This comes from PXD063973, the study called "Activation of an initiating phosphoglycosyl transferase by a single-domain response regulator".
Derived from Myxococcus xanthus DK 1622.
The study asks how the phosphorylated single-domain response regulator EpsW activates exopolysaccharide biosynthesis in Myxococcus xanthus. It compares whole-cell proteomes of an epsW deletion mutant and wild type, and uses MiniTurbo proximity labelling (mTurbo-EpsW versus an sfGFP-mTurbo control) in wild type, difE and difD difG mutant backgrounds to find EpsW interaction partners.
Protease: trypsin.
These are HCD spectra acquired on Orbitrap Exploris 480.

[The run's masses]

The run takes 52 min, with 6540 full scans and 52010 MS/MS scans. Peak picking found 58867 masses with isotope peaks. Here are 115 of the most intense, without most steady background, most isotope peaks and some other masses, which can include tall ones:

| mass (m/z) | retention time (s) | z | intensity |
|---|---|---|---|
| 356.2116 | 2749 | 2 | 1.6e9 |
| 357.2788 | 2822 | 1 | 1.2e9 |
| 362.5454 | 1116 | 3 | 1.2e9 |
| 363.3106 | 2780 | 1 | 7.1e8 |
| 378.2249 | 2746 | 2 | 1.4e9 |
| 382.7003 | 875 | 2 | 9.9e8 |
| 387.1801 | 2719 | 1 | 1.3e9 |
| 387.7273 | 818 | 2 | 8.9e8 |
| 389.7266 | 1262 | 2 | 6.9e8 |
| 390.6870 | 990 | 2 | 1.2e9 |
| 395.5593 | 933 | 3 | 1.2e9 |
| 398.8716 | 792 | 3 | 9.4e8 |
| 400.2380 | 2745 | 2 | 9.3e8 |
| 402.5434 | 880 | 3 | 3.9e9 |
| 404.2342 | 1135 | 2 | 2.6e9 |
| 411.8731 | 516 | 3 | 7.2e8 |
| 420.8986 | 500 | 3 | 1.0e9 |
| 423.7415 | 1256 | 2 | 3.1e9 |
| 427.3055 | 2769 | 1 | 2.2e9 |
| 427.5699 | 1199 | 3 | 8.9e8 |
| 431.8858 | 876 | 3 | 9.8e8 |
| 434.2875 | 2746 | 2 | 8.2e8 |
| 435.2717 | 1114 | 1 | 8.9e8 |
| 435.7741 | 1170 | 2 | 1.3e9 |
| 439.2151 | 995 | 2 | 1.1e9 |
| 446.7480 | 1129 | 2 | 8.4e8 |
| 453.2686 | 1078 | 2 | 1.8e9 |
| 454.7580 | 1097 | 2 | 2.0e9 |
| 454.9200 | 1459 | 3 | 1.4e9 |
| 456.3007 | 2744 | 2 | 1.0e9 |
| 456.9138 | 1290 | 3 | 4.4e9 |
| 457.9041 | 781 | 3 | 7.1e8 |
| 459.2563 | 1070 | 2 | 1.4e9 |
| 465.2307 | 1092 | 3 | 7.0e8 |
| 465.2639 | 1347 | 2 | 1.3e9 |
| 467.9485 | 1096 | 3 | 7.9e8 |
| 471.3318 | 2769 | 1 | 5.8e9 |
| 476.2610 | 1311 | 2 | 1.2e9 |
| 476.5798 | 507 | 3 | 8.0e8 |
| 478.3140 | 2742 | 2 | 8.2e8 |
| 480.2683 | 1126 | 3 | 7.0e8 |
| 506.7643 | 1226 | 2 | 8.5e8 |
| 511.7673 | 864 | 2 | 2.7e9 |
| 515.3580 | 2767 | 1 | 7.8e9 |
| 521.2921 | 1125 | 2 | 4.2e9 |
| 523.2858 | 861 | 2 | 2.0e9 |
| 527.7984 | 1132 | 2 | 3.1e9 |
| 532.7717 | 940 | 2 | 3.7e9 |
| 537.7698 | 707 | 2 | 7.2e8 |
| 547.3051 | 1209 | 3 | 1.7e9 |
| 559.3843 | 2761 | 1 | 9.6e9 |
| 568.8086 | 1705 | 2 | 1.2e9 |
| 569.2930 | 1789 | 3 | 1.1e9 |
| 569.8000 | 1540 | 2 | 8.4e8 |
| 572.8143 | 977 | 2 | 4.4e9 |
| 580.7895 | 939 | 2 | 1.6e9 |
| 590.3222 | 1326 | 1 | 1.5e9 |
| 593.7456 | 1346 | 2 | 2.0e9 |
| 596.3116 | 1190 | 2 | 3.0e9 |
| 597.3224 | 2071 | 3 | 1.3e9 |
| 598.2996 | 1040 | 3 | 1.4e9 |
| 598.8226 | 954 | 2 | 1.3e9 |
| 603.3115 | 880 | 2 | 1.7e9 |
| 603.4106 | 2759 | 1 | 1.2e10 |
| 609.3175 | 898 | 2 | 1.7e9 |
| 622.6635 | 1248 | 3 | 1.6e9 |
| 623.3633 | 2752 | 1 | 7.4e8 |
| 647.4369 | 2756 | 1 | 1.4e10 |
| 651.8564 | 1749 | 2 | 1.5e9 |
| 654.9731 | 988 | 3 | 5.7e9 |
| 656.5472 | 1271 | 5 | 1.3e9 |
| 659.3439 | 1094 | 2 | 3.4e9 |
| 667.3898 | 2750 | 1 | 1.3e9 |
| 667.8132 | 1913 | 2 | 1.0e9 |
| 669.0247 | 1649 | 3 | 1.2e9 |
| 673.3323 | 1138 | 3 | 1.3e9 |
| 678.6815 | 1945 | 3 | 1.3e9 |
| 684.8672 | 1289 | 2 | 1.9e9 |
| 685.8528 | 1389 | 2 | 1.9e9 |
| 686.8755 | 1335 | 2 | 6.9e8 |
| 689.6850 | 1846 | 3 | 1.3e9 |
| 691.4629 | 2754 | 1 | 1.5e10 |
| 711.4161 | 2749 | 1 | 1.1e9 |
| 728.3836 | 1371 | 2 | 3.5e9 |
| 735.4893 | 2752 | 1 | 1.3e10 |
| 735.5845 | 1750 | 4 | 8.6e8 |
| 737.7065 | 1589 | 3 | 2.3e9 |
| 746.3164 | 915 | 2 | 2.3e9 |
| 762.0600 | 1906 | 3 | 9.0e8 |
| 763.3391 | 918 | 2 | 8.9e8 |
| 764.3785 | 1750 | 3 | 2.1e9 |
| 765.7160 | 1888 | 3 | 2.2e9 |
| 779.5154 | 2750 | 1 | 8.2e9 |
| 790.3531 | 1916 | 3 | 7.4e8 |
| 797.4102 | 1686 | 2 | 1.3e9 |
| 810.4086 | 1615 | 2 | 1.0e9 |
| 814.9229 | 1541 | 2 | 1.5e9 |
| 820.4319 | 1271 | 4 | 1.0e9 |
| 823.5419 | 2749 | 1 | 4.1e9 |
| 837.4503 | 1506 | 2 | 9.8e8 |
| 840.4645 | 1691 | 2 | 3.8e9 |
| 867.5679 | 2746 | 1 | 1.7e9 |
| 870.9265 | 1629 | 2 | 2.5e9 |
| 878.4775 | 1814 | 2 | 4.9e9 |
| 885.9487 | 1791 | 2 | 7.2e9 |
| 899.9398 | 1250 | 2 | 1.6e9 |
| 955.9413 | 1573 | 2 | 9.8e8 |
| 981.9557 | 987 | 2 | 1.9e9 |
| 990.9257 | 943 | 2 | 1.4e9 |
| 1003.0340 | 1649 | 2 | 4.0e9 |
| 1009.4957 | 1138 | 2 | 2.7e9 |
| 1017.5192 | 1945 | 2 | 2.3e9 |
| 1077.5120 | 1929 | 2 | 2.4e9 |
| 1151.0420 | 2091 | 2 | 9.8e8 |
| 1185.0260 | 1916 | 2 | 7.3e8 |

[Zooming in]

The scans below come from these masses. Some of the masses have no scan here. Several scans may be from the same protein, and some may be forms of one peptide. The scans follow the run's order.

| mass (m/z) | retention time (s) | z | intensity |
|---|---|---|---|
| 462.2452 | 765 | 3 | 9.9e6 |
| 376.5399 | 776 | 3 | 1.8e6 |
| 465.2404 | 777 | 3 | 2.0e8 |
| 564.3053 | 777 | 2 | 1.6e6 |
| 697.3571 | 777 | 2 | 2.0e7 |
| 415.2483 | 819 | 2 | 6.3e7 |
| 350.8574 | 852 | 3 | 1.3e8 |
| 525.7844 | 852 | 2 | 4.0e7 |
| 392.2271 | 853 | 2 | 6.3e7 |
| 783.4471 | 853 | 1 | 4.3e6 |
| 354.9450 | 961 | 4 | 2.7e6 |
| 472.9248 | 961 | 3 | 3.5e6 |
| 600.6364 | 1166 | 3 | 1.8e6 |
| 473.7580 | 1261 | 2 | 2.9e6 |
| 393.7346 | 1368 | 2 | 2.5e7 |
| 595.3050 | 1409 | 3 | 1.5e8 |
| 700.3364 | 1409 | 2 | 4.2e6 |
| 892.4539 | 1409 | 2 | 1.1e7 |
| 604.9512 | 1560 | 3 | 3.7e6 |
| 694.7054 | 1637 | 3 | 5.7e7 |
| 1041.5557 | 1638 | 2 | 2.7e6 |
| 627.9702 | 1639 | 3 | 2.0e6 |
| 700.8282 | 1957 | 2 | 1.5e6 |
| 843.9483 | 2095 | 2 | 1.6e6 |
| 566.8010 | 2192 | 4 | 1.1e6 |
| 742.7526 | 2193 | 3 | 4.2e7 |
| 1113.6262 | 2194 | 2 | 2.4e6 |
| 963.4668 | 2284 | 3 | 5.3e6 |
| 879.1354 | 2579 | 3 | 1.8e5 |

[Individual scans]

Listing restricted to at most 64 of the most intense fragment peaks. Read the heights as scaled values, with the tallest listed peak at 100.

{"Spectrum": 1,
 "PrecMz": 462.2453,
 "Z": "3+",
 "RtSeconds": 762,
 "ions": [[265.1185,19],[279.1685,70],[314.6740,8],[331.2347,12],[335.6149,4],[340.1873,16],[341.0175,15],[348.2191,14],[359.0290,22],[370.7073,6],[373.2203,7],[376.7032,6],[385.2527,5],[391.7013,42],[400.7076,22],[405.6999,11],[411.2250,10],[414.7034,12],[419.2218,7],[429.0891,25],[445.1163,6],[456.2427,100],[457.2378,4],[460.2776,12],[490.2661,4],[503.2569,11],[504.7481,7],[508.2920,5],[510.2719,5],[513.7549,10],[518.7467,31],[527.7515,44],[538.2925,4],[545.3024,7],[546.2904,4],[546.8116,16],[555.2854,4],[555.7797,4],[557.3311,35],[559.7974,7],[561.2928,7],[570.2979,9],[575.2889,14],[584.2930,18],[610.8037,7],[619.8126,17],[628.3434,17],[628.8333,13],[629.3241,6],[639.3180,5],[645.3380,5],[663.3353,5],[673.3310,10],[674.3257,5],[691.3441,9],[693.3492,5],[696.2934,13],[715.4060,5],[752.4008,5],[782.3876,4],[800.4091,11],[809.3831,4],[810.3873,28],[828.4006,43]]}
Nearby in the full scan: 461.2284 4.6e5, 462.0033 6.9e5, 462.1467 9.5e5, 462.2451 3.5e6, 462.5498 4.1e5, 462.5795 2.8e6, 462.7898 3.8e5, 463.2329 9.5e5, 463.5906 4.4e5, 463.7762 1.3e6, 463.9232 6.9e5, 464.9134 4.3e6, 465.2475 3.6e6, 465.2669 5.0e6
Marked peaks:
331.2347,y3 +IAK
460.2776,y4 +E
557.3311,y5 +P
279.1685,y5++
490.2661,y8++ +REH
546.8116,y9++ +L
628.3434,y10++ +Y
691.3441,b5
828.4006,b6 +H
414.7034,b6++
527.7515,b8++ +PE
584.2930,b9++ +I
619.8126,b10++ +A
673.3310,b5-H2O
810.3873,b6-H2O
405.6999,b6-H2O++
518.7467,b8-H2O++
575.2889,b9-H2O++
610.8037,b10-H2O++
265.1185,a2
800.4091,a6
456.2427,p-H2O+++
340.1873,internal PEI
411.2250,internal PEIA
Putative peptide: EYLREHPEIAK
Conf.: high, 99%
Source protein: Protein RecA 2 (recA2, P48292)

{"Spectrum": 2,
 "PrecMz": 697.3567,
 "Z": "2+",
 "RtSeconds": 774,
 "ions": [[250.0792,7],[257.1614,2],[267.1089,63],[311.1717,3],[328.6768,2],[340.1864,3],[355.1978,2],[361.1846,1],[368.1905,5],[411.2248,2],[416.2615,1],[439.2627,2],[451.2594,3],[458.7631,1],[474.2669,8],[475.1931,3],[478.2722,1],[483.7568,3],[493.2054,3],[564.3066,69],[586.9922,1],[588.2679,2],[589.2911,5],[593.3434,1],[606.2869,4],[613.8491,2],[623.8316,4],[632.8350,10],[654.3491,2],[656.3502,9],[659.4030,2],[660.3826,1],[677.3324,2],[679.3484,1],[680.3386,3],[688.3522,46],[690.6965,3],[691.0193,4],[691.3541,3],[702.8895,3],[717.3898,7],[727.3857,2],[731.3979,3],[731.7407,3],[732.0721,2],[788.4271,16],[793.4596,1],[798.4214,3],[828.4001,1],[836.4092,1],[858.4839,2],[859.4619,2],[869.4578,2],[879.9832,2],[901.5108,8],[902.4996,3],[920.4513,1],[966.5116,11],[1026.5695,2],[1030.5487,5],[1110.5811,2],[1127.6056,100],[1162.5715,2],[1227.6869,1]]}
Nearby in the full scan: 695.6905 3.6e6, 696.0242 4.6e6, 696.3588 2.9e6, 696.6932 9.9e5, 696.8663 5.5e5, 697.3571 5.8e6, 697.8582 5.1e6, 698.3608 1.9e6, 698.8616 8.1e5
Marked peaks:
361.1846,y3 +EGR
474.2669,y4 +I
589.2911,y5 +D
717.3898,y6 +K
788.4271,y7 +A
901.5108,y8 +I
451.2594,y8++
1030.5487,y9 +E
1127.6056,y10 +P
564.3066,y10++
632.8350,y11++ +H
267.1089,b2 +EH
493.2054,b4 +PE
606.2869,b5 +I
677.3324,b6 +A
920.4513,b8 +KD
1162.5715,b10 +IE
1110.5811,y10-NH3
623.8316,y11-H2O++
475.1931,b4-H2O
688.3522,p-H2O++
340.1864,internal PEI
411.2248,internal PEIA
654.3491,internal PEIAKD
Putative peptide: EHPEIAKDIEGR
Conf.: high, 99%
Source protein: Protein RecA 2 (recA2, P48292)

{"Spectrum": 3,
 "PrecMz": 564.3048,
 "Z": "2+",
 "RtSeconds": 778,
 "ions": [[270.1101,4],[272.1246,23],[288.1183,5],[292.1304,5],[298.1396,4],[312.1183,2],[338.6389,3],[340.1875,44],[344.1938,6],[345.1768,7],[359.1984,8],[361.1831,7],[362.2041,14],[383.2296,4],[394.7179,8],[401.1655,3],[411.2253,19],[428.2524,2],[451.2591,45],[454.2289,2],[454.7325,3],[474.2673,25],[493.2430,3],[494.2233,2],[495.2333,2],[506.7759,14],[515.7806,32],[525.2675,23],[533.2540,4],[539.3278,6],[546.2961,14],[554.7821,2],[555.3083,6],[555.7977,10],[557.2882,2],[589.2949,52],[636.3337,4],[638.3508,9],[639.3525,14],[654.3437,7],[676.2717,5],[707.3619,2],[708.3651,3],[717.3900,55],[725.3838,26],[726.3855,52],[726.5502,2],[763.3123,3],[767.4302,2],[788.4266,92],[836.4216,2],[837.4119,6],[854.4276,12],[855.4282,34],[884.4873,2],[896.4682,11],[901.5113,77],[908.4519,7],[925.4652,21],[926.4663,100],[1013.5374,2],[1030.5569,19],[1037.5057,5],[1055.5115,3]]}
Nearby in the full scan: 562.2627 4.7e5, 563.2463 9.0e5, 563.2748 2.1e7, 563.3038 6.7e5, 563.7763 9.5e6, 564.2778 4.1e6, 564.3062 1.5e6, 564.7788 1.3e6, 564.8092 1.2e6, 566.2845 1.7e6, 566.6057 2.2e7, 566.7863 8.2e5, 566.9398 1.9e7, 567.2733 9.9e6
Against scan 2, the neutral mass is about 266.10 Da lighter. The two peak together, so the shorter may have broken off the longer in the ion source. Recurring here: that scan's y3, y4, y5, y6, y7, y8, y8++ and y9. Moved by the same mass: that scan's b5 to 340.1875 (b3 here), b6 to 411.2253 (b4 here), b8 to 654.3437 (b6 here), b10 to 896.4682 (b8 here).
Marked peaks:
361.1831,y3 +EGR
474.2673,y4 +I
589.2949,y5 +D
717.3900,y6 +K
359.1984,y6++
788.4266,y7 +A
394.7179,y7++
901.5113,y8 +I
451.2591,y8++
1030.5569,y9 +E
515.7806,y9++
340.1875,b3 +PEI
411.2253,b4 +A
654.3437,b6 +KD
767.4302,b7 +I
896.4682,b8 +E
884.4873,y8-NH3
506.7759,y9-H2O++
636.3337,b6-H2O
383.2296,a4
555.7977,p-NH3++
428.2524,internal IAKD
Putative peptide: PEIAKDIEGR
Conf.: high, 99%
Source protein: Protein RecA 2 (recA2, P48292)

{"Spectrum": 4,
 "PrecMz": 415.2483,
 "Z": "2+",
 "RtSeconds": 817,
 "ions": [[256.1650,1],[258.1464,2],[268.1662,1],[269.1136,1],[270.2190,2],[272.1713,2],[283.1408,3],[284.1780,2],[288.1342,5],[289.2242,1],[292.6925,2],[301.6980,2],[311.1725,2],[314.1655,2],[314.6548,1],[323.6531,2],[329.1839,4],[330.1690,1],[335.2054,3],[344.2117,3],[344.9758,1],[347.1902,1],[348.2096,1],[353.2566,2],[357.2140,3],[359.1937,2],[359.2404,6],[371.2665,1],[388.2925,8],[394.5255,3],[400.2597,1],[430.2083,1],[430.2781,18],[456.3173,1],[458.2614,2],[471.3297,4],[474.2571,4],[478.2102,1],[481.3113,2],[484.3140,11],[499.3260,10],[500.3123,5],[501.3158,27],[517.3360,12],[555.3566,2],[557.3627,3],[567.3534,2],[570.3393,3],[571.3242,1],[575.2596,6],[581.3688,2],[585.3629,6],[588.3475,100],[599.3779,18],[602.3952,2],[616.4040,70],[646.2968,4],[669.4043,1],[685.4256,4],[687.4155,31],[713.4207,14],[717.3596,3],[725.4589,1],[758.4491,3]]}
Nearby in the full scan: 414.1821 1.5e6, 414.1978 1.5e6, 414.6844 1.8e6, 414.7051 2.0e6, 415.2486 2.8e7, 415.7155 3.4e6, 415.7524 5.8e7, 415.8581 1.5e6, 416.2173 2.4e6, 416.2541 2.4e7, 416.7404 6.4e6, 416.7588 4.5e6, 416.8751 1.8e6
Marked peaks:
359.2404,y3 +IAR
430.2781,y4 +A
501.3158,y5 +A
588.3475,y6 +S
687.4155,y7 +V
344.2117,y7++
758.4491,y8 +A
329.1839,b4
570.3393,y6-H2O
571.3242,y6-NH3
669.4043,y7-H2O
335.2054,y7-H2O++
311.1725,b4-H2O
258.1464,internal AVS
Putative peptide: AAVSAAIAR
Conf.: high, 99%
Source protein: Serine aminopeptidase S33 domain-containing protein (MXAN_3284, Q1D790)
Likely also present: LAAPMDGR, 2+, precursor 415.71. Ions: b3 256.1650, y4 478.2102, y5 575.2596, y6 646.2968

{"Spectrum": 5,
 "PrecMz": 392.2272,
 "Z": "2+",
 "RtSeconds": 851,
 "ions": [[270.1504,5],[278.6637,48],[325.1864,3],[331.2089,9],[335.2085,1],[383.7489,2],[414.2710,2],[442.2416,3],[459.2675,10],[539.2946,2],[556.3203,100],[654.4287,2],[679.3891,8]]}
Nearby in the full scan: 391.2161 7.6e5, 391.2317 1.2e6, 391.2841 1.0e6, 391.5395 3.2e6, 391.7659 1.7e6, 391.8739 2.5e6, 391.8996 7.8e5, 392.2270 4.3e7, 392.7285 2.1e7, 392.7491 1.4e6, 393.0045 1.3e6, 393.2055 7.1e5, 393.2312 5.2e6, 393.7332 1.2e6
Marked peaks:
331.2089,y3 +VGR
459.2675,y4 +Q
556.3203,y5 +P
278.6637,y5++
335.2085,y6++ +L
325.1864,b3 +NLP
442.2416,y4-NH3
539.2946,y5-NH3
270.1504,y5-NH3++
Putative peptide: NLPQVGR
Conf.: fairly high, 90%
Source protein: Serine aminopeptidase S33 domain-containing protein (MXAN_3284, Q1D790)

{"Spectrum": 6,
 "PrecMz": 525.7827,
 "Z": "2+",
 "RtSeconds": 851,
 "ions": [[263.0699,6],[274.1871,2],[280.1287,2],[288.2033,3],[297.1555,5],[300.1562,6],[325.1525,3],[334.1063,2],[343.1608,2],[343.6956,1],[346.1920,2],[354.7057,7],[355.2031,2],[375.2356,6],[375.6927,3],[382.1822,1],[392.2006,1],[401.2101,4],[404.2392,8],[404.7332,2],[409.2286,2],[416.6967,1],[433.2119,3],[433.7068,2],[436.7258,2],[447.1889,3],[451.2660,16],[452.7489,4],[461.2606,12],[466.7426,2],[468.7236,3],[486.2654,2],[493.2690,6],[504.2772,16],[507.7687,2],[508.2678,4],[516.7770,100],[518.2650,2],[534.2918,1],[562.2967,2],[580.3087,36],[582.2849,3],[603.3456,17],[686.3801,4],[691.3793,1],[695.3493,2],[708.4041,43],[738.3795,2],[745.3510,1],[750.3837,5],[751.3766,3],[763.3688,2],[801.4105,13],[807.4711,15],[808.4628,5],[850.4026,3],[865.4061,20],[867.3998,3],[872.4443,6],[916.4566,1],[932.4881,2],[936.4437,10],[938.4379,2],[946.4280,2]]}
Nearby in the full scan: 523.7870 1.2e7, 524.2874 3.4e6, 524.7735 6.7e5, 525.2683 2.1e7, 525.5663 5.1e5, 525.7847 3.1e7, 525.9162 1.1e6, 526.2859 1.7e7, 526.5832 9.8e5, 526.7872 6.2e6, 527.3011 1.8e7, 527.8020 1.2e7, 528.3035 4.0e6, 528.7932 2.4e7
Marked peaks:
288.2033,y2 +LR
451.2660,y3 +Y
580.3087,y4 +E
708.4041,y5 +K
354.7057,y5++
807.4711,y6 +V
404.2392,y6++
461.2606,y7++ +N
343.1608,b3 +ENV
763.3688,b6 +KEY
382.1822,b6++
562.2967,y4-H2O
691.3793,y5-NH3
346.1920,y5-NH3++
452.7489,y7-NH3++
325.1525,b3-H2O
582.2849,b5-H2O
745.3510,b6-H2O
516.7770,p-H2O++
534.2918,internal KEYL
Putative peptide: ENVKEYLR
Conf.: high, 99%
Source protein: Protein RecA 2 (recA2, P48292)
Likely also present: LADM[+15.9949]VETVR, 2+, precursor 525.27. Ions: y2 274.1871, b3 300.1562, y3 375.2356, b4 447.1889, y4 504.2772, y5 603.3456, y6 750.3837, y7 865.4061, y8 936.4437

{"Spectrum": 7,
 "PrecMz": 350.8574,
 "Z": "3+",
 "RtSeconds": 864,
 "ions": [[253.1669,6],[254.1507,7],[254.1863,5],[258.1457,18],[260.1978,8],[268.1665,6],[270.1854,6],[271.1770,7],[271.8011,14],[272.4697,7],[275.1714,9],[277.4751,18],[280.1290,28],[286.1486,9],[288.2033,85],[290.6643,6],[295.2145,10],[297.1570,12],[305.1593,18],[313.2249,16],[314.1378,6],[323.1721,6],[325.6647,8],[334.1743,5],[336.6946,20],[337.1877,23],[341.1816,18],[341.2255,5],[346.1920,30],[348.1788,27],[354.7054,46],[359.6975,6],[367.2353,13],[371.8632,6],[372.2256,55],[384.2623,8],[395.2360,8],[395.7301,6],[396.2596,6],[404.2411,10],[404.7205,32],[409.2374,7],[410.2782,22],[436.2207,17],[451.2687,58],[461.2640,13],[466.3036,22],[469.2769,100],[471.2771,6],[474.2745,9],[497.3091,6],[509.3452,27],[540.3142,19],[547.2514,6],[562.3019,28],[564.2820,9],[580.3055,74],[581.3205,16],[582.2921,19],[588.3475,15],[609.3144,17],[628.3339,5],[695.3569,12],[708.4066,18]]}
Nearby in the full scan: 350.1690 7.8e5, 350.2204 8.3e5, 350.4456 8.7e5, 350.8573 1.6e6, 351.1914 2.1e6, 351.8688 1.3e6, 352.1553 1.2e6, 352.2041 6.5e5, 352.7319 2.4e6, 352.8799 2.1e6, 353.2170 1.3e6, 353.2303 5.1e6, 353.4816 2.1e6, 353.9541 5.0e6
The same neutral mass as scan 6, at another charge and at about the same time. Shared peaks include that scan's y2, y3, y4, y5, y5++, y6++ and y7++.
Marked peaks:
288.2033,y2 +LR
451.2687,y3 +Y
580.3055,y4 +E
708.4066,y5 +K
354.7054,y5++
404.2411,y6++ +V
461.2640,y7++ +N
271.1770,y2-NH3
562.3019,y4-H2O
346.1920,y5-NH3++
395.2360,y6-H2O++
395.7301,y6-NH3++
582.2921,b5-H2O
Putative peptide: ENVKEYLR
Conf.: high, 99%
Source protein: Protein RecA 2 (recA2, P48292)

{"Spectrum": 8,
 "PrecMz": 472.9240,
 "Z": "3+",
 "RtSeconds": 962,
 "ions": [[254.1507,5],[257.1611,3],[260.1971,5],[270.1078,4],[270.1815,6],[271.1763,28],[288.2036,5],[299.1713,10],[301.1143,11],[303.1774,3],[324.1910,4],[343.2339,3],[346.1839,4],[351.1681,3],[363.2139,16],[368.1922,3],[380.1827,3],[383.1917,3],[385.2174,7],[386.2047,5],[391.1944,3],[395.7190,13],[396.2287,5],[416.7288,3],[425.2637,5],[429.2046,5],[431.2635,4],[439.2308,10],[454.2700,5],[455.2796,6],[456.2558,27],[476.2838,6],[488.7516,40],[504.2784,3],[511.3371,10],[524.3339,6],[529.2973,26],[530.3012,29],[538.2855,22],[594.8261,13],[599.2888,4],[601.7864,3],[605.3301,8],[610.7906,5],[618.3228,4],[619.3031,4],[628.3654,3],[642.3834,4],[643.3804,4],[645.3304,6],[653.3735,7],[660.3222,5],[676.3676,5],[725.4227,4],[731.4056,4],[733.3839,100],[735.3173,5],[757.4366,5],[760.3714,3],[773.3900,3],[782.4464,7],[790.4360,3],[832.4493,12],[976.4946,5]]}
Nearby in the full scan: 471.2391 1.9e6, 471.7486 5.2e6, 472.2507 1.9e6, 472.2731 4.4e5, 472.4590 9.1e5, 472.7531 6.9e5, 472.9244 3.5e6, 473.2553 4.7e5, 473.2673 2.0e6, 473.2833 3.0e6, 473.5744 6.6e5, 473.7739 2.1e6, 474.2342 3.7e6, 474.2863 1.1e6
Marked peaks:
425.2637,y3 +LHR
524.3339,y4 +V
653.3735,y5 +E
790.4360,y6 +H
395.7190,y6++
976.4946,y8 +GE
488.7516,y8++
538.2855,y9++ +V
594.8261,y10++ +L
324.1910,b3-H2O
270.1815,internal LVG
Putative peptide: EVLVGEHEVLHR
Conf.: high, 98%
Source protein: Conserved domain protein (MXAN_1034, Q1DDH8)
Likely also present: RLVAAMQDNIQR, 3+, precursor 472.26. Ions: y2 303.1774, b5 511.3371, y4 530.3012, y5 645.3304, y6 773.3900

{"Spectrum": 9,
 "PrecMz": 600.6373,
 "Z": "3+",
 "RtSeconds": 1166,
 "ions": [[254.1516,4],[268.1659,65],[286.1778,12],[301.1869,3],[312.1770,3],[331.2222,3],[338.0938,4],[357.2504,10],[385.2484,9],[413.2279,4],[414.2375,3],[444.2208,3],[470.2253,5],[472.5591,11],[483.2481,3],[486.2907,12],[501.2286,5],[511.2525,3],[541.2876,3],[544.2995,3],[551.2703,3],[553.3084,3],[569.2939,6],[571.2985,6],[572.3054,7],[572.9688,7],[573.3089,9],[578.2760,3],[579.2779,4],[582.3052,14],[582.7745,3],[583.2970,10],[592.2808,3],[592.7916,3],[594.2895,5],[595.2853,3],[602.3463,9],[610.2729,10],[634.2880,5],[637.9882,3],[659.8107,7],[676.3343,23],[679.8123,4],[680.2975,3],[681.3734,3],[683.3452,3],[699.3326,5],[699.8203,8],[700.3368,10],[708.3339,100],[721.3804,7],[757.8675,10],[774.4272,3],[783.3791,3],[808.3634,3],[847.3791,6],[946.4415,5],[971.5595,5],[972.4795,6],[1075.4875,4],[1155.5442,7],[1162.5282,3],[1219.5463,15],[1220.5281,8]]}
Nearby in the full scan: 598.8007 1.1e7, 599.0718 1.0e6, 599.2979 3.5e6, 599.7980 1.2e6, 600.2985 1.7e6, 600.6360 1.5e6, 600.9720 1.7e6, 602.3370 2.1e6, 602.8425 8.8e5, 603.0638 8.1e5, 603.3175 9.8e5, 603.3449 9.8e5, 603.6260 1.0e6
Marked peaks:
312.1770,y2 +HR
413.2279,y3 +T
571.2985,y5 +GT
700.3368,y6 +E
847.3791,y7 +M[+15.9949]
946.4415,y8 +V
1075.4875,y9 +E
1162.5282,y10 +S
1219.5463,y11 +G
610.2729,y11++
659.8107,y12++ +V
708.3339,y13++ +P
757.8675,y14++ +V
286.1778,b3 +ATL
385.2484,b4 +V
783.3791,y7-CH4SO
1155.5442,y11-CH4SO
578.2760,y11-CH4SO++
676.3343,y13-CH4SO++
699.3326,y13-H2O++
699.8203,y13-NH3++
268.1659,b3-H2O
357.2504,a4
254.1516,internal PVG
470.2253,internal PVGSE
569.2939,internal PVGSEV
Putative peptide: ATLVPVGSEVM[+15.9949]EGTTHR
Conf.: high, 99%
Source protein: Serine aminopeptidase S33 domain-containing protein (MXAN_3284, Q1D790)

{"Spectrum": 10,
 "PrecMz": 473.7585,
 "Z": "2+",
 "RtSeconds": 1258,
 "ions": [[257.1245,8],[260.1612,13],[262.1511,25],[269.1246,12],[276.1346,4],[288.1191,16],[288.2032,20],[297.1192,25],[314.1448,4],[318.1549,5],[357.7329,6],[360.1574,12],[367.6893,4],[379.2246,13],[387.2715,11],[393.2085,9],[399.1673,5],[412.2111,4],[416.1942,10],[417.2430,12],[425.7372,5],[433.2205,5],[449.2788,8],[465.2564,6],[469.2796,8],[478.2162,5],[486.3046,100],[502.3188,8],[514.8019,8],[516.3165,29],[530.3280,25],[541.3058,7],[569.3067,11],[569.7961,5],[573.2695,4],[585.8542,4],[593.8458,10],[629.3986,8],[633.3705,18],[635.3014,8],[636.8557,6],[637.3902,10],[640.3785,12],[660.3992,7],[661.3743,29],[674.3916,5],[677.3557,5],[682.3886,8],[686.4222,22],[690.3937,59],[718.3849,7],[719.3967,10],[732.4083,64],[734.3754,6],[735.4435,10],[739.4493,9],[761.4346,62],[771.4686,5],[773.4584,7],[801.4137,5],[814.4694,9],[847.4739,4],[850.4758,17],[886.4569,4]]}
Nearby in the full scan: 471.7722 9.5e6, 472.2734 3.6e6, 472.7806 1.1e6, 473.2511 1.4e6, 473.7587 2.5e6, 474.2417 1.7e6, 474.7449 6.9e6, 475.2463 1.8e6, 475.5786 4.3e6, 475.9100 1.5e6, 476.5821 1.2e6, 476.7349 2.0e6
Marked peaks:
288.2032,y2 +LR
486.3046,y4 +PT
633.3705,y5 +F
690.3937,y6 +G
761.4346,y7 +A
257.1245,b3 +ANA
314.1448,b4 +G
469.2796,y4-NH3
297.1192,b4-NH3
276.1346,internal AGF
Putative peptide: ANAGFPTLR
Conf.: high, 99%
Source protein: Serine aminopeptidase S33 domain-containing protein (MXAN_3284, Q1D790)

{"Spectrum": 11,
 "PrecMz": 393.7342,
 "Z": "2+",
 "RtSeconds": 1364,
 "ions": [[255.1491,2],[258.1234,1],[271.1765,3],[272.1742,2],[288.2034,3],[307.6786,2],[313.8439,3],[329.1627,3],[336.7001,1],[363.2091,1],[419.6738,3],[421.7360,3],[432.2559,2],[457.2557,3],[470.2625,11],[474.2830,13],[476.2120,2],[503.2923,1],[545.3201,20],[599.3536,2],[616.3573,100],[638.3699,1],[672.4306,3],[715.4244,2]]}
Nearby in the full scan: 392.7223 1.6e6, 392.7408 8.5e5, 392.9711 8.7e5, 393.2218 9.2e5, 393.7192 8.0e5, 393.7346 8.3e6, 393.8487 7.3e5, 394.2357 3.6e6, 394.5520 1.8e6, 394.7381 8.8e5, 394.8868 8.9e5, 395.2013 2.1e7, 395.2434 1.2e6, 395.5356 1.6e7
Marked peaks:
288.2034,y2 +LR
474.2830,y3 +W
545.3201,y4 +A
616.3573,y5 +A
715.4244,y6 +V
271.1765,y2-NH3
457.2557,y3-NH3
258.1234,internal AW
329.1627,internal AAW
Putative peptide: AVAAWLR
Conf.: high, 99%
Source protein: Serine aminopeptidase S33 domain-containing protein (MXAN_3284, Q1D790)

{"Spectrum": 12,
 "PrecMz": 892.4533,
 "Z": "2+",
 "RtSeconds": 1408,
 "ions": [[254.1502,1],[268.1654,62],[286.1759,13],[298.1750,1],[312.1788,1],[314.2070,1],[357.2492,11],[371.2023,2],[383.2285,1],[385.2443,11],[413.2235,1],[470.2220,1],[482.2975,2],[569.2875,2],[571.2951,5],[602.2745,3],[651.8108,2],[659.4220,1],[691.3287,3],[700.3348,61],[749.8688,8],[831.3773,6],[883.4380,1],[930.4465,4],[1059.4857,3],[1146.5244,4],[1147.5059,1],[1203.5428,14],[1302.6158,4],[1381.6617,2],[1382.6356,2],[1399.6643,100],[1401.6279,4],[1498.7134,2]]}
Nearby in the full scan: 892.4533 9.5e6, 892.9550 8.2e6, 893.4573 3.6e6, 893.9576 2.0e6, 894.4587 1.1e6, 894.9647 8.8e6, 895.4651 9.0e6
Relative to scan 9, this peptide measures about 16.00 Da lighter. Shared peaks include scan 9's b3, b4, y2, y3, y5 and y6. Moved by the same mass: scan 9's y7 to 831.3773, y8 to 930.4465, y9 to 1059.4857, y10 to 1146.5244, y11 to 1203.5428.
Marked peaks:
312.1788,y2 +HR
413.2235,y3 +T
571.2951,y5 +GT
700.3348,y6 +E
831.3773,y7 +M
930.4465,y8 +V
1059.4857,y9 +E
1146.5244,y10 +S
1203.5428,y11 +G
602.2745,y11++
1302.6158,y12 +V
651.8108,y12++
1399.6643,y13 +P
749.8688,y14++ +V
286.1759,b3 +ATL
385.2443,b4 +V
482.2975,b5 +P
1381.6617,y13-H2O
1382.6356,y13-NH3
691.3287,y13-H2O++
268.1654,b3-H2O
357.2492,a4
254.1502,internal PVG
314.2070,internal TLV
470.2220,internal PVGSE
Putative peptide: ATLVPVGSEVMEGTTHR
Conf.: high, 99%
Source protein: Serine aminopeptidase S33 domain-containing protein (MXAN_3284, Q1D790)

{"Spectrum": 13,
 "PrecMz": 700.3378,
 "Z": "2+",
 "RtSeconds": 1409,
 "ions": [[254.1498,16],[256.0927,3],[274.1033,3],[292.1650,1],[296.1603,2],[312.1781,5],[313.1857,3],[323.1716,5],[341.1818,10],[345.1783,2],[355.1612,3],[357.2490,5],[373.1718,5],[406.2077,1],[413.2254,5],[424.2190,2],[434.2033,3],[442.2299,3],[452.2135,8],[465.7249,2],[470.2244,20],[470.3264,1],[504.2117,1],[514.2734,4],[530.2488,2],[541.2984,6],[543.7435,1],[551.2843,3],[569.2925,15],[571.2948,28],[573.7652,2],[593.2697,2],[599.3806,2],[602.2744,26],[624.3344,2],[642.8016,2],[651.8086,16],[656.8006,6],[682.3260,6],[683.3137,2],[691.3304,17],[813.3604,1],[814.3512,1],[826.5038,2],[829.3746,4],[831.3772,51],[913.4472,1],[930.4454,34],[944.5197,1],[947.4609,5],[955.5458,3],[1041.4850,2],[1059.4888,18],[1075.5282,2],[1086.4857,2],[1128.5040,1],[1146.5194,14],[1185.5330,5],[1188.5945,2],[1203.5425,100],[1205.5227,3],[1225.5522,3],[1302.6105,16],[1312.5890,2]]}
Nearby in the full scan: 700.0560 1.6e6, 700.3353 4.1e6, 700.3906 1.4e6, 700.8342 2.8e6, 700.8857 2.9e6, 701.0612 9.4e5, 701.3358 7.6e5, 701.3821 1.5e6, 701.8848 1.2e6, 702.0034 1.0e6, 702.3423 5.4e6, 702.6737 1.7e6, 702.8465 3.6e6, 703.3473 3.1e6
Against scan 12, this peptide measures about 384.23 Da lighter. The two peak together, so the shorter may have broken off the longer in the ion source. Shared peaks include that scan's y7, y8, y9, y10, y11, y11++, y12 and y12++.
Marked peaks:
312.1781,y2 +HR
413.2254,y3 +T
514.2734,y4 +T
571.2948,y5 +G
831.3772,y7 +ME
930.4454,y8 +V
465.7249,y8++
1059.4888,y9 +E
530.2488,y9++
1146.5194,y10 +S
573.7652,y10++
1203.5425,y11 +G
602.2744,y11++
1302.6105,y12 +V
651.8086,y12++
254.1498,b3 +PVG
341.1818,b4 +S
470.2244,b5 +E
569.2925,b6 +V
829.3746,b8 +ME
1225.5522,b12
683.3137,y6-NH3
813.3604,y7-H2O
814.3512,y7-NH3
1041.4850,y9-H2O
1128.5040,y10-H2O
1185.5330,y11-H2O
593.2697,y11-H2O++
642.8016,y12-H2O++
323.1716,b4-H2O
452.2135,b5-H2O
551.2843,b6-H2O
682.3260,b7-H2O
313.1857,a4
442.2299,a5
541.2984,a6
691.3304,p-H2O++
256.0927,internal GSE-H2O
274.1033,internal GSE
373.1718,internal VGSE
Putative peptide: PVGSEVMEGTTHR
Conf.: high, 99%
Source protein: Serine aminopeptidase S33 domain-containing protein (MXAN_3284, Q1D790)

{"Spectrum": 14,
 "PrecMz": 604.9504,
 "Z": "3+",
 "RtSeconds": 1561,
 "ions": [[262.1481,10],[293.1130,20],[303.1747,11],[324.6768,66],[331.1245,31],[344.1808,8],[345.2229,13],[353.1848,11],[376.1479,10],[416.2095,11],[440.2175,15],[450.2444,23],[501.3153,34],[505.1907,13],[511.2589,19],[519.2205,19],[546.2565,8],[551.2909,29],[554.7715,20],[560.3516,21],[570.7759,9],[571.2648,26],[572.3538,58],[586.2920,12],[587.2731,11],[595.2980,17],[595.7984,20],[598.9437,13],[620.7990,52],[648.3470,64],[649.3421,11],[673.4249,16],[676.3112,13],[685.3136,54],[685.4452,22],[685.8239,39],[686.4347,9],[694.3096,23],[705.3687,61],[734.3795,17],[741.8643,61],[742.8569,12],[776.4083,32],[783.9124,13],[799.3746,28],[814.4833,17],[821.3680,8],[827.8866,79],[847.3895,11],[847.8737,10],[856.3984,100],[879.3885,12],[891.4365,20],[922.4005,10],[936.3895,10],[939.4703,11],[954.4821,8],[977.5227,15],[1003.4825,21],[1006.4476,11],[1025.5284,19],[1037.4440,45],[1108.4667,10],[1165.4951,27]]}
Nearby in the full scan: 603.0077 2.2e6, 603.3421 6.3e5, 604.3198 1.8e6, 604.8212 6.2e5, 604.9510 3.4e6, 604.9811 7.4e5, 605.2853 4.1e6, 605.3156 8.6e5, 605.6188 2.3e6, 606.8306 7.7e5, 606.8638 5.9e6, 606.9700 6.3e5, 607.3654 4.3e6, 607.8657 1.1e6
Marked peaks:
303.1747,y2 +QR
450.2444,y3 +F
551.2909,y4 +T
648.3470,y5 +P
324.6768,y5++
705.3687,y6 +G
353.1848,y6++
776.4083,y7 +A
891.4365,y8 +D
571.2648,y10++ +ID[+21.9819]
620.7990,y11++ +V
685.3136,y12++ +E
741.8643,y13++ +L
799.3746,y14++ +D
827.8866,y15++ +G
856.3984,y16++ +G
331.1245,b4
922.4005,b9
1037.4440,b10 +D
1108.4667,b11 +A
1165.4951,b12 +G
344.1808,y6-H2O++
676.3112,y12-H2O++
847.3895,y16-H2O++
847.8737,y16-NH3++
598.9437,p-H2O+++
Putative peptide: TGGDLEVIDDAGPTFQR with a sodium ion in place of a proton (+21.982 Da) (unlocalised)
Conf.: fairly high, 90%
Source protein: Serine aminopeptidase S33 domain-containing protein (MXAN_3284, Q1D790)

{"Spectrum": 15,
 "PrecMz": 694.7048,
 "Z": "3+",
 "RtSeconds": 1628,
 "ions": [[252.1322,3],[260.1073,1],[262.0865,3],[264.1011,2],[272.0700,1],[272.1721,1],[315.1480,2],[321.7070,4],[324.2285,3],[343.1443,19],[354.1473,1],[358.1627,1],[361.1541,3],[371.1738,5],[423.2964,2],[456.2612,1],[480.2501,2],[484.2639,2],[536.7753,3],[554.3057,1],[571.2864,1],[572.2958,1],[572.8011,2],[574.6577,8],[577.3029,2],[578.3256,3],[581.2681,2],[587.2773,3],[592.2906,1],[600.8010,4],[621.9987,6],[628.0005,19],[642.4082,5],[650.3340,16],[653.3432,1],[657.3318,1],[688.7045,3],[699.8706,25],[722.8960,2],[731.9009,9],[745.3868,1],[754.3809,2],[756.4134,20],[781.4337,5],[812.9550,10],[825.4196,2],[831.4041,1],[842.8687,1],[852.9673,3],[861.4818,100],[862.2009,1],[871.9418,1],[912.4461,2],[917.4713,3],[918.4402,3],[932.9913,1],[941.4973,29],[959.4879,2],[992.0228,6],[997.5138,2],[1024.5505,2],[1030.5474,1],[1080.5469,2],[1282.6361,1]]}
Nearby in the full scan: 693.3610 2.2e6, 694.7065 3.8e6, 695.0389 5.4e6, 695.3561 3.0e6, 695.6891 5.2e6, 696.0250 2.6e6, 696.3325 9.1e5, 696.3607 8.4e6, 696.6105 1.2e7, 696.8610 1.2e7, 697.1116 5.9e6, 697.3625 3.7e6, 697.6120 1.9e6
Marked peaks:
272.1721,y2 +PR
642.4082,y5 +TRL
321.7070,y5++
536.7753,y9++
600.8010,y10++ +Q
650.3340,y11++ +V
699.8706,y12++ +V
756.4134,y13++ +L
812.9550,y14++ +L
861.4818,y15++ +P
574.6577,y15+++
941.4973,y16++ +C[+57.0215]
628.0005,y16+++
992.0228,y17++ +T
361.1541,b3 +VTC[+57.0215]
571.2864,b5 +PL
997.5138,y8-H2O
592.2906,y10-NH3++
1282.6361,y11-NH3
852.9673,y15-NH3++
932.9913,y16-NH3++
343.1443,b3-H2O
688.7045,p-H2O+++
262.0865,internal TC[+57.0215]
324.2285,internal PLL
371.1738,internal C[+57.0215]PL
423.2964,internal PLLV
Putative peptide: VTC[+57.0215]PLLVVQGEEDTRLPR
Conf.: high, 99%
Source protein: Serine aminopeptidase S33 domain-containing protein (MXAN_3284, Q1D790)

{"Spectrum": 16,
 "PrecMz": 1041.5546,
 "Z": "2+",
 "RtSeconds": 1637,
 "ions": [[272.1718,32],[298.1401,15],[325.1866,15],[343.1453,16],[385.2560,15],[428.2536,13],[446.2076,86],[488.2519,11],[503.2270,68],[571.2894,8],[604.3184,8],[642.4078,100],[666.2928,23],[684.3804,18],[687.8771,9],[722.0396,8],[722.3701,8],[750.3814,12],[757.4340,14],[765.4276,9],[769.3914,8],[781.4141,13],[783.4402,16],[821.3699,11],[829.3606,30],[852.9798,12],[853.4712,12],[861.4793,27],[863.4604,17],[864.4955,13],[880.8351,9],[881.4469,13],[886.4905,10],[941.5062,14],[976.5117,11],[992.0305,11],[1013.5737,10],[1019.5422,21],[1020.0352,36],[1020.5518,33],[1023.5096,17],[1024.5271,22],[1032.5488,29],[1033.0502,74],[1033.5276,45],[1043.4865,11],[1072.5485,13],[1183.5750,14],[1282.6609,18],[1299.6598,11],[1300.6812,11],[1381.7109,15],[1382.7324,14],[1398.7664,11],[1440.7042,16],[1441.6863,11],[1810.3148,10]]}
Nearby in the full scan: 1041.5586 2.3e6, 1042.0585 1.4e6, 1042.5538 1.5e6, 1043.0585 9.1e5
Same neutral mass as scan 15, in a different charge state and at about the same time. Shared peaks include that scan's b5, y2, y5, y15++, y16++ and y17++.
Marked peaks:
272.1718,y2 +PR
385.2560,y3 +L
642.4078,y5 +TR
757.4340,y6 +D
886.4905,y7 +E
1072.5485,y9 +GE
1299.6598,y11 +VQ
861.4793,y15++
941.5062,y16++ +C[+57.0215]
992.0305,y17++ +T
571.2894,b5
684.3804,b6 +L
783.4402,b7 +V
1440.7042,b13
1183.5750,y10-NH3
1282.6609,y11-NH3
1381.7109,y12-NH3
852.9798,y15-NH3++
343.1453,b3-H2O
765.4276,b7-H2O
864.4955,b8-H2O
1032.5488,p-H2O++
1033.0502,p-NH3++
Putative peptide: VTC[+57.0215]PLLVVQGEEDTRLPR
Conf.: high, 99%
Source protein: Serine aminopeptidase S33 domain-containing protein (MXAN_3284, Q1D790)

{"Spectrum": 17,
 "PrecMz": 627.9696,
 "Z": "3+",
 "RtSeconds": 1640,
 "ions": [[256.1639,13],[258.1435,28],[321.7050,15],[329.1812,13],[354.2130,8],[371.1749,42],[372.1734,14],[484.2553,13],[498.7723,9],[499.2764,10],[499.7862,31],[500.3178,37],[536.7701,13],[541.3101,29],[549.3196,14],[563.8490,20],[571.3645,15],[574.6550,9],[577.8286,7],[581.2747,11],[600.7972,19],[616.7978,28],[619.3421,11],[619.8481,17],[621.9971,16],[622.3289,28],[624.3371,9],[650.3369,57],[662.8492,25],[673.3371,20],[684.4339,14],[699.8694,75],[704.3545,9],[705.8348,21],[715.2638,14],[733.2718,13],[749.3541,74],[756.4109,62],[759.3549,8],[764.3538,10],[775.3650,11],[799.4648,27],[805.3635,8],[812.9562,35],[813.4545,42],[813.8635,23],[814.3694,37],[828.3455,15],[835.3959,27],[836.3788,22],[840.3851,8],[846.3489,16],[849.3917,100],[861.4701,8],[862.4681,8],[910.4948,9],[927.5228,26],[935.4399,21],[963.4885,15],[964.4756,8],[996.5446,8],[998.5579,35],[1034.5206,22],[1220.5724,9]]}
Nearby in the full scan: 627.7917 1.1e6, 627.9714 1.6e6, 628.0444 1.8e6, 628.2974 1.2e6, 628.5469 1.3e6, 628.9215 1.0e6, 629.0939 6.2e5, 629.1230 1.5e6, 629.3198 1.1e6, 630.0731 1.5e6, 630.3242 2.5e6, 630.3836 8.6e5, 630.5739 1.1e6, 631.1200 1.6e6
Marked peaks: -
Putative peptide: unassigned

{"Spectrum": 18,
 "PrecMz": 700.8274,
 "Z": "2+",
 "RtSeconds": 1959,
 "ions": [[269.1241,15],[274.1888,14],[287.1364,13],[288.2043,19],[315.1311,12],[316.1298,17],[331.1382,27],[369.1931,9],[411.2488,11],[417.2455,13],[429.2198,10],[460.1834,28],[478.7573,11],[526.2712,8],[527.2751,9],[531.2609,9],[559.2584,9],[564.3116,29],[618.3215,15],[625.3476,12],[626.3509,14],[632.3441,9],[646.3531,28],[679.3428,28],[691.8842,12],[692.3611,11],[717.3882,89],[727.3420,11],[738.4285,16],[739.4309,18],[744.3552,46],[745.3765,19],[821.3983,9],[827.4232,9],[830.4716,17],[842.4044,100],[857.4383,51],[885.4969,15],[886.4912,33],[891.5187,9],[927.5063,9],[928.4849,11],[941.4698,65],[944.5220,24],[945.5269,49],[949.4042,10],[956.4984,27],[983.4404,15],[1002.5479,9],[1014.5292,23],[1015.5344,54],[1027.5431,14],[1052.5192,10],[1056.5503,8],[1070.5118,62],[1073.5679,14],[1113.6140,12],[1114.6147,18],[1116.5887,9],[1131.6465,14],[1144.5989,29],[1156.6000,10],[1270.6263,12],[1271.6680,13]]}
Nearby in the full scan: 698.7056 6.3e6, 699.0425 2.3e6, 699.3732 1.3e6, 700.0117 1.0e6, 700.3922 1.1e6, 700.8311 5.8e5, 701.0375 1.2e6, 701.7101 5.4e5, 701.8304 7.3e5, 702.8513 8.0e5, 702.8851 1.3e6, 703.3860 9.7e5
Marked peaks:
288.2043,y2 +LR
417.2455,y3 +E
564.3116,y4 +F
679.3428,y5 +D
842.4044,y6 +Y
941.4698,y7 +V
1070.5118,y8 +E
331.1382,b3 +SGW
460.1834,b4 +E
559.2584,b5 +V
1052.5192,y8-H2O
Putative peptide: SGWEVYDFELR
Conf.: high, 99%
Source protein: Conserved domain protein (MXAN_1034, Q1DDH8)

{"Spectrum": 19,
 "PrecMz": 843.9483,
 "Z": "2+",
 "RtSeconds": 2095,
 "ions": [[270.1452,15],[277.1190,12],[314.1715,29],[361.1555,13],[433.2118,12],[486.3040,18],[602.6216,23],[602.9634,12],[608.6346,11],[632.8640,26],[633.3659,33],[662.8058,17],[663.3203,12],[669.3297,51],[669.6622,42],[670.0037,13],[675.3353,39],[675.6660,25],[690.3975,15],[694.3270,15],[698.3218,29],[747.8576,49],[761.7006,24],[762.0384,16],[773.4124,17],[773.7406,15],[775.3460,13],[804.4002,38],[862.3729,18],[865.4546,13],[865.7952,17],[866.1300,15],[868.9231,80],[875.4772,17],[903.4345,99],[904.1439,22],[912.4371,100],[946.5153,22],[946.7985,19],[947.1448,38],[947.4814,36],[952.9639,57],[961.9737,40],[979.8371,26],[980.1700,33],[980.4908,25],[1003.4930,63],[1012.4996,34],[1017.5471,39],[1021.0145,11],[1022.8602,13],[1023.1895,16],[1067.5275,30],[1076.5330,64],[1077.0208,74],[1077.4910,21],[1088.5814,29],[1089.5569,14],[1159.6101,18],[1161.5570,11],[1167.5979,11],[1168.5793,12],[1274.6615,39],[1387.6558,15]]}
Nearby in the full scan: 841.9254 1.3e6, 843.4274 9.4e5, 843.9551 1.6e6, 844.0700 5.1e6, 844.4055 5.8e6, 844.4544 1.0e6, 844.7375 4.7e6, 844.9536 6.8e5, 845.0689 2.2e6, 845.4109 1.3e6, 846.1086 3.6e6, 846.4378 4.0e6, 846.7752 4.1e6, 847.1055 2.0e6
Against scan 10, this peptide measures about 740.38 Da heavier. The peaks in common include scan 10's y4, y5 and y6.
Marked peaks:
486.3040,y4
633.3659,y5 +F
690.3975,y6 +G
875.4772,y8 +NA
946.5153,y9 +A
1017.5471,y10 +A
1088.5814,y11 +A
1274.6615,y12 +W
314.1715,b3 +AEL
980.4908,b10-NH3
Putative peptide: AELVWAAANAGFPTLR
Conf.: fairly high, 90%
Source protein: Serine aminopeptidase S33 domain-containing protein (MXAN_3284, Q1D790)

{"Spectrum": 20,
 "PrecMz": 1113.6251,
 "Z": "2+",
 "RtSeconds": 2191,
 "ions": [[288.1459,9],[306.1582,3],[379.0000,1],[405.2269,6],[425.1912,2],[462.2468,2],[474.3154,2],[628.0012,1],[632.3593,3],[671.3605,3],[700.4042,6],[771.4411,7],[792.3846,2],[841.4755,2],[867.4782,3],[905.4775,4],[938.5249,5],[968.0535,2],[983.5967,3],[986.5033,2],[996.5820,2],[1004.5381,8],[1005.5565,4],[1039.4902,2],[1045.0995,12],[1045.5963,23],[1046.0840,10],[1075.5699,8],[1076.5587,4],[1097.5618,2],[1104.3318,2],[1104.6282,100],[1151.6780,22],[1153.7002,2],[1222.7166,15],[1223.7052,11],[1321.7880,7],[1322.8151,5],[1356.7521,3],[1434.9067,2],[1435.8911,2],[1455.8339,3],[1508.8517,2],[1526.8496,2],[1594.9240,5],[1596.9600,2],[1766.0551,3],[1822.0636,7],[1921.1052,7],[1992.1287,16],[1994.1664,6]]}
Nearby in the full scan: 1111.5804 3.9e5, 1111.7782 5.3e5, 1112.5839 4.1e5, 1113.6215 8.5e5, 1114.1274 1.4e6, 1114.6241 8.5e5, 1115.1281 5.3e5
Marked peaks:
474.3154,y4
700.4042,y6 +PE
771.4411,y7 +A
983.5967,y9 +LV
1151.6780,y11 +PA
1222.7166,y12 +A
1321.7880,y13 +V
1594.9240,y15 +C[+57.0215]L
1822.0636,y18 +GGL
1921.1052,y19 +V
1992.1287,y20 +A
996.5820,y20++
1045.0995,y21++ +P
306.1582,b3 +HPA
405.2269,b4 +V
462.2468,b5 +G
632.3593,b7 +GL
792.3846,b8 +C[+57.0215]
905.4775,b9 +L
1004.5381,b10 +V
1075.5699,b11 +A
1356.7521,b14 +PAL
1455.8339,b15 +V
1526.8496,b16 +A
288.1459,b3-H2O
1508.8517,b16-H2O
1104.6282,p-H2O++
1045.5963,y21++ iso1
Putative peptide: HPAVGGLC[+57.0215]LVAPALVAPEVLSR
Conf.: high, 99%
Source protein: Serine aminopeptidase S33 domain-containing protein (MXAN_3284, Q1D790)

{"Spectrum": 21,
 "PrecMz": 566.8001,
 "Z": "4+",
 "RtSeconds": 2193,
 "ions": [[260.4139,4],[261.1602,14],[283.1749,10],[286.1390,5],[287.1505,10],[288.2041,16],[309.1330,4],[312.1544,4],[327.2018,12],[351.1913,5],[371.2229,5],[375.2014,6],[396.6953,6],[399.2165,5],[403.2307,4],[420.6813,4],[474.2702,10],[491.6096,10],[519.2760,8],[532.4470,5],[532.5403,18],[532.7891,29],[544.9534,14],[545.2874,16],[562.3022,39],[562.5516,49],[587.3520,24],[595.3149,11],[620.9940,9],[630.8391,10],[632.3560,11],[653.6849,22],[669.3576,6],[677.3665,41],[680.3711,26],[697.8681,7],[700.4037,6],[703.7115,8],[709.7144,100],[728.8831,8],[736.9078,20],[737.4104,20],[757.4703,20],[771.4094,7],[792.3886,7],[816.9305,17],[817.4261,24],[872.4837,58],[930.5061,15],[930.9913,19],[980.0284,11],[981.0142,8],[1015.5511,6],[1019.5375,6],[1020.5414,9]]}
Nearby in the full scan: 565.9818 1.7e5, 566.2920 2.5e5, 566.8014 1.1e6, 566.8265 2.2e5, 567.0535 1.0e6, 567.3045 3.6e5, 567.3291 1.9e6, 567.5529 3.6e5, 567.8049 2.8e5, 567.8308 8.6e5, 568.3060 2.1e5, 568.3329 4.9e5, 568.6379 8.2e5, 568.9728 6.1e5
Marked peaks:
595.3149,y11++
630.8391,y12++ +A
680.3711,y13++ +V
736.9078,y14++ +L
816.9305,y15++ +C[+57.0215]
930.5061,y18++ +GGL
980.0284,y19++ +V
1015.5511,y20++ +A
532.5403,y21++++ +P
519.2760,b6
632.3560,b7 +L
792.3886,b8 +C[+57.0215]
396.6953,b8++
562.3022,p-H2O++++
562.5516,p-NH3++++
327.2018,internal VGGL
532.7891,y21++++ iso1
737.4104,y14++ iso1
817.4261,y15++ iso1
Putative peptide: HPAVGGLC[+57.0215]LVAPALVAPEVLSR + a calcium ion in place of two protons (+37.947 Da) (site open)
Conf.: low, 40%
Source protein: Serine aminopeptidase S33 domain-containing protein (MXAN_3284, Q1D790), if the peptide is right

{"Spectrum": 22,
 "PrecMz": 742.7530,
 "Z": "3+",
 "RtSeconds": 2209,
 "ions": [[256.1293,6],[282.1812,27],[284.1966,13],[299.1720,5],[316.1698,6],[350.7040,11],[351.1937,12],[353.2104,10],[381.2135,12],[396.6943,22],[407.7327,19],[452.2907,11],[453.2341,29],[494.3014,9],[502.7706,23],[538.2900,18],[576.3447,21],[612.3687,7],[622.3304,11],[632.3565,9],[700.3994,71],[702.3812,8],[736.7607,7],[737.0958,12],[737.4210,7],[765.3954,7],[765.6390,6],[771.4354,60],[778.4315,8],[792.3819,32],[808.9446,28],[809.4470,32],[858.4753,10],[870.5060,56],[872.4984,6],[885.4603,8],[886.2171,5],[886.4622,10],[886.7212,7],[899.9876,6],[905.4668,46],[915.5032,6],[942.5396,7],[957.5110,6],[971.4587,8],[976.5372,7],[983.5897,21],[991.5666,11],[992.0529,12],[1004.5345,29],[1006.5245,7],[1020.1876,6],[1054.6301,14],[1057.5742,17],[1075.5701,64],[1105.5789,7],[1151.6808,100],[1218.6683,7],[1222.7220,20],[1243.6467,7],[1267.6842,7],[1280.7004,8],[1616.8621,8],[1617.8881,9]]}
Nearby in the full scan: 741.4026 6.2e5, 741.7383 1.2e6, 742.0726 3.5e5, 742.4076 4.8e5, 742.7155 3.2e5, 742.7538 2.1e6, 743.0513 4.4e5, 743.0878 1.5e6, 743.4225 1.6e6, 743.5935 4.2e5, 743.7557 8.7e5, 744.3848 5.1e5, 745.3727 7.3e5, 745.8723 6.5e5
Same neutral mass as scan 20, at another charge and at about the same time. Recurring here: scan 20's b9, b10, b11, y6, y7, y9, y11 and y12.
Marked peaks:
700.3994,y6
350.7040,y6++
771.4354,y7 +A
870.5060,y8 +V
983.5897,y9 +L
1054.6301,y10 +A
1151.6808,y11 +P
576.3447,y11++
1222.7220,y12 +A
632.3565,b7
792.3819,b8 +C[+57.0215]
396.6943,b8++
905.4668,b9 +L
453.2341,b9++
1004.5345,b10 +V
502.7706,b10++
1075.5701,b11 +A
538.2900,b11++
622.3304,b13++ +PA
976.5372,a10
282.1812,internal PAL
284.1966,internal LVA
452.2907,internal PALVA
Putative peptide: HPAVGGLC[+57.0215]LVAPALVAPEVLSR
Conf.: fairly high, 90%
Source protein: Serine aminopeptidase S33 domain-containing protein (MXAN_3284, Q1D790)

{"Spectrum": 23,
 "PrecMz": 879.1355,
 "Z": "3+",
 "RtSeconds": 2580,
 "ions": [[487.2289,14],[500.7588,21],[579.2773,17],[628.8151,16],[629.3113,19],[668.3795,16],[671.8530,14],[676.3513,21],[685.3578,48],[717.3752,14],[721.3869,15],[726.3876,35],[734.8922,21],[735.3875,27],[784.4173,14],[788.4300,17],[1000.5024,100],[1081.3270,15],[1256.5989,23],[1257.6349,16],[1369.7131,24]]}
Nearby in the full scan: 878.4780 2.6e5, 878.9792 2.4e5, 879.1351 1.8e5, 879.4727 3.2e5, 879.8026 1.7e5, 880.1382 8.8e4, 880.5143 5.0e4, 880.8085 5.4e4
Marked peaks:
717.3752,y7
788.4300,y8 +A
1000.5024,y10 +PD
500.7588,y10++
Putative peptide: GPDTLLILDVLNAAGTAPDAGTTPSVR
Conf.: low, 60%
Source protein: Lipoprotein (MXAN_3102, Q1D7R8), if the peptide is right

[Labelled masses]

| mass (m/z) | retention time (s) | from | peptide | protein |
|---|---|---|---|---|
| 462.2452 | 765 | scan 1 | EYLREHPEIAK | recA2 |
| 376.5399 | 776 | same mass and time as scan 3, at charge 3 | PEIAKDIEGR | recA2 |
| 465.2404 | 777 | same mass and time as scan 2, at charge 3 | EHPEIAKDIEGR | recA2 |
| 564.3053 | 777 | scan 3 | PEIAKDIEGR | recA2 |
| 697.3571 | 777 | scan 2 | EHPEIAKDIEGR | recA2 |
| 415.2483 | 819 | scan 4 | AAVSAAIAR | Serine aminopeptidase S33 domain-containing protein (Q1D790) |
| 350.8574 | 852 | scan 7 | ENVKEYLR | recA2 |
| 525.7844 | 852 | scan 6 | ENVKEYLR | recA2 |
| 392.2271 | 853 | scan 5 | NLPQVGR | Serine aminopeptidase S33 domain-containing protein (Q1D790) |
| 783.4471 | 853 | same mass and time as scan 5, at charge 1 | NLPQVGR | Serine aminopeptidase S33 domain-containing protein (Q1D790) |
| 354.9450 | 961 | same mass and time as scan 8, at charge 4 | EVLVGEHEVLHR | Conserved domain protein (Q1DDH8) |
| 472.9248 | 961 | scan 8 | EVLVGEHEVLHR | Conserved domain protein (Q1DDH8) |
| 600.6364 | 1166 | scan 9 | ATLVPVGSEVM[+15.9949]EGTTHR | Serine aminopeptidase S33 domain-containing protein (Q1D790) |
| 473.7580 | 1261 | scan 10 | ANAGFPTLR | Serine aminopeptidase S33 domain-containing protein (Q1D790) |
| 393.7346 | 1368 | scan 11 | AVAAWLR | Serine aminopeptidase S33 domain-containing protein (Q1D790) |
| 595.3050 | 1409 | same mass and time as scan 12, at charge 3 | ATLVPVGSEVMEGTTHR | Serine aminopeptidase S33 domain-containing protein (Q1D790) |
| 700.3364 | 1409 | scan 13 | PVGSEVMEGTTHR | Serine aminopeptidase S33 domain-containing protein (Q1D790) |
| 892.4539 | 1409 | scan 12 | ATLVPVGSEVMEGTTHR | Serine aminopeptidase S33 domain-containing protein (Q1D790) |
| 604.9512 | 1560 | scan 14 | TGGDLEVIDDAGPTFQR plus a sodium ion in place of a proton (+21.982 Da), site not determined | Serine aminopeptidase S33 domain-containing protein (Q1D790) |
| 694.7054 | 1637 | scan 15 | VTC[+57.0215]PLLVVQGEEDTRLPR | Serine aminopeptidase S33 domain-containing protein (Q1D790) |
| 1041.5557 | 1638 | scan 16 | VTC[+57.0215]PLLVVQGEEDTRLPR | Serine aminopeptidase S33 domain-containing protein (Q1D790) |
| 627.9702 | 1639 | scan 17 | unassigned | - |
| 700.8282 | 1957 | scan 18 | SGWEVYDFELR | Conserved domain protein (Q1DDH8) |
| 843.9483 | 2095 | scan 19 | AELVWAAANAGFPTLR | Serine aminopeptidase S33 domain-containing protein (Q1D790) |
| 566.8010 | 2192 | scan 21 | HPAVGGLC[+57.0215]LVAPALVAPEVLSR and a calcium ion in place of two protons (+37.947 Da), position not fixed by the fragments (only a guess) | Serine aminopeptidase S33 domain-containing protein (Q1D790), if the peptide is right |
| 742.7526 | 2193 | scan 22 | HPAVGGLC[+57.0215]LVAPALVAPEVLSR | Serine aminopeptidase S33 domain-containing protein (Q1D790) |
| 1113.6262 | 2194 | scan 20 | HPAVGGLC[+57.0215]LVAPALVAPEVLSR | Serine aminopeptidase S33 domain-containing protein (Q1D790) |
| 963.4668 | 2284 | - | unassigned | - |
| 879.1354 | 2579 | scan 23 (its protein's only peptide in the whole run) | GPDTLLILDVLNAAGTAPDAGTTPSVR (uncertain) | Lipoprotein (Q1D7R8), if the peptide is right (rests on one peptide) |

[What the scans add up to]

- Scans 1, 2, 3, 6 and 7: 4 peptides of Protein RecA 2 (recA2, P48292). These scans cover residues 306-325 of its 358 residues.
- Scans 4, 5, 9, 10, 11, 12, 13, 14, 15, 16, 19, 20 and 22: 10 peptides of Serine aminopeptidase S33 domain-containing protein (MXAN_3284, Q1D790). These scans cover residues 11-27, 53-68 and 126-205 of its 210 residues. Scan 21 may belong here too.
- Scans 8 and 18: 2 peptides of Conserved domain protein (MXAN_1034, Q1DDH8). These scans cover residues 14-25 and 154-164 of its 222 residues.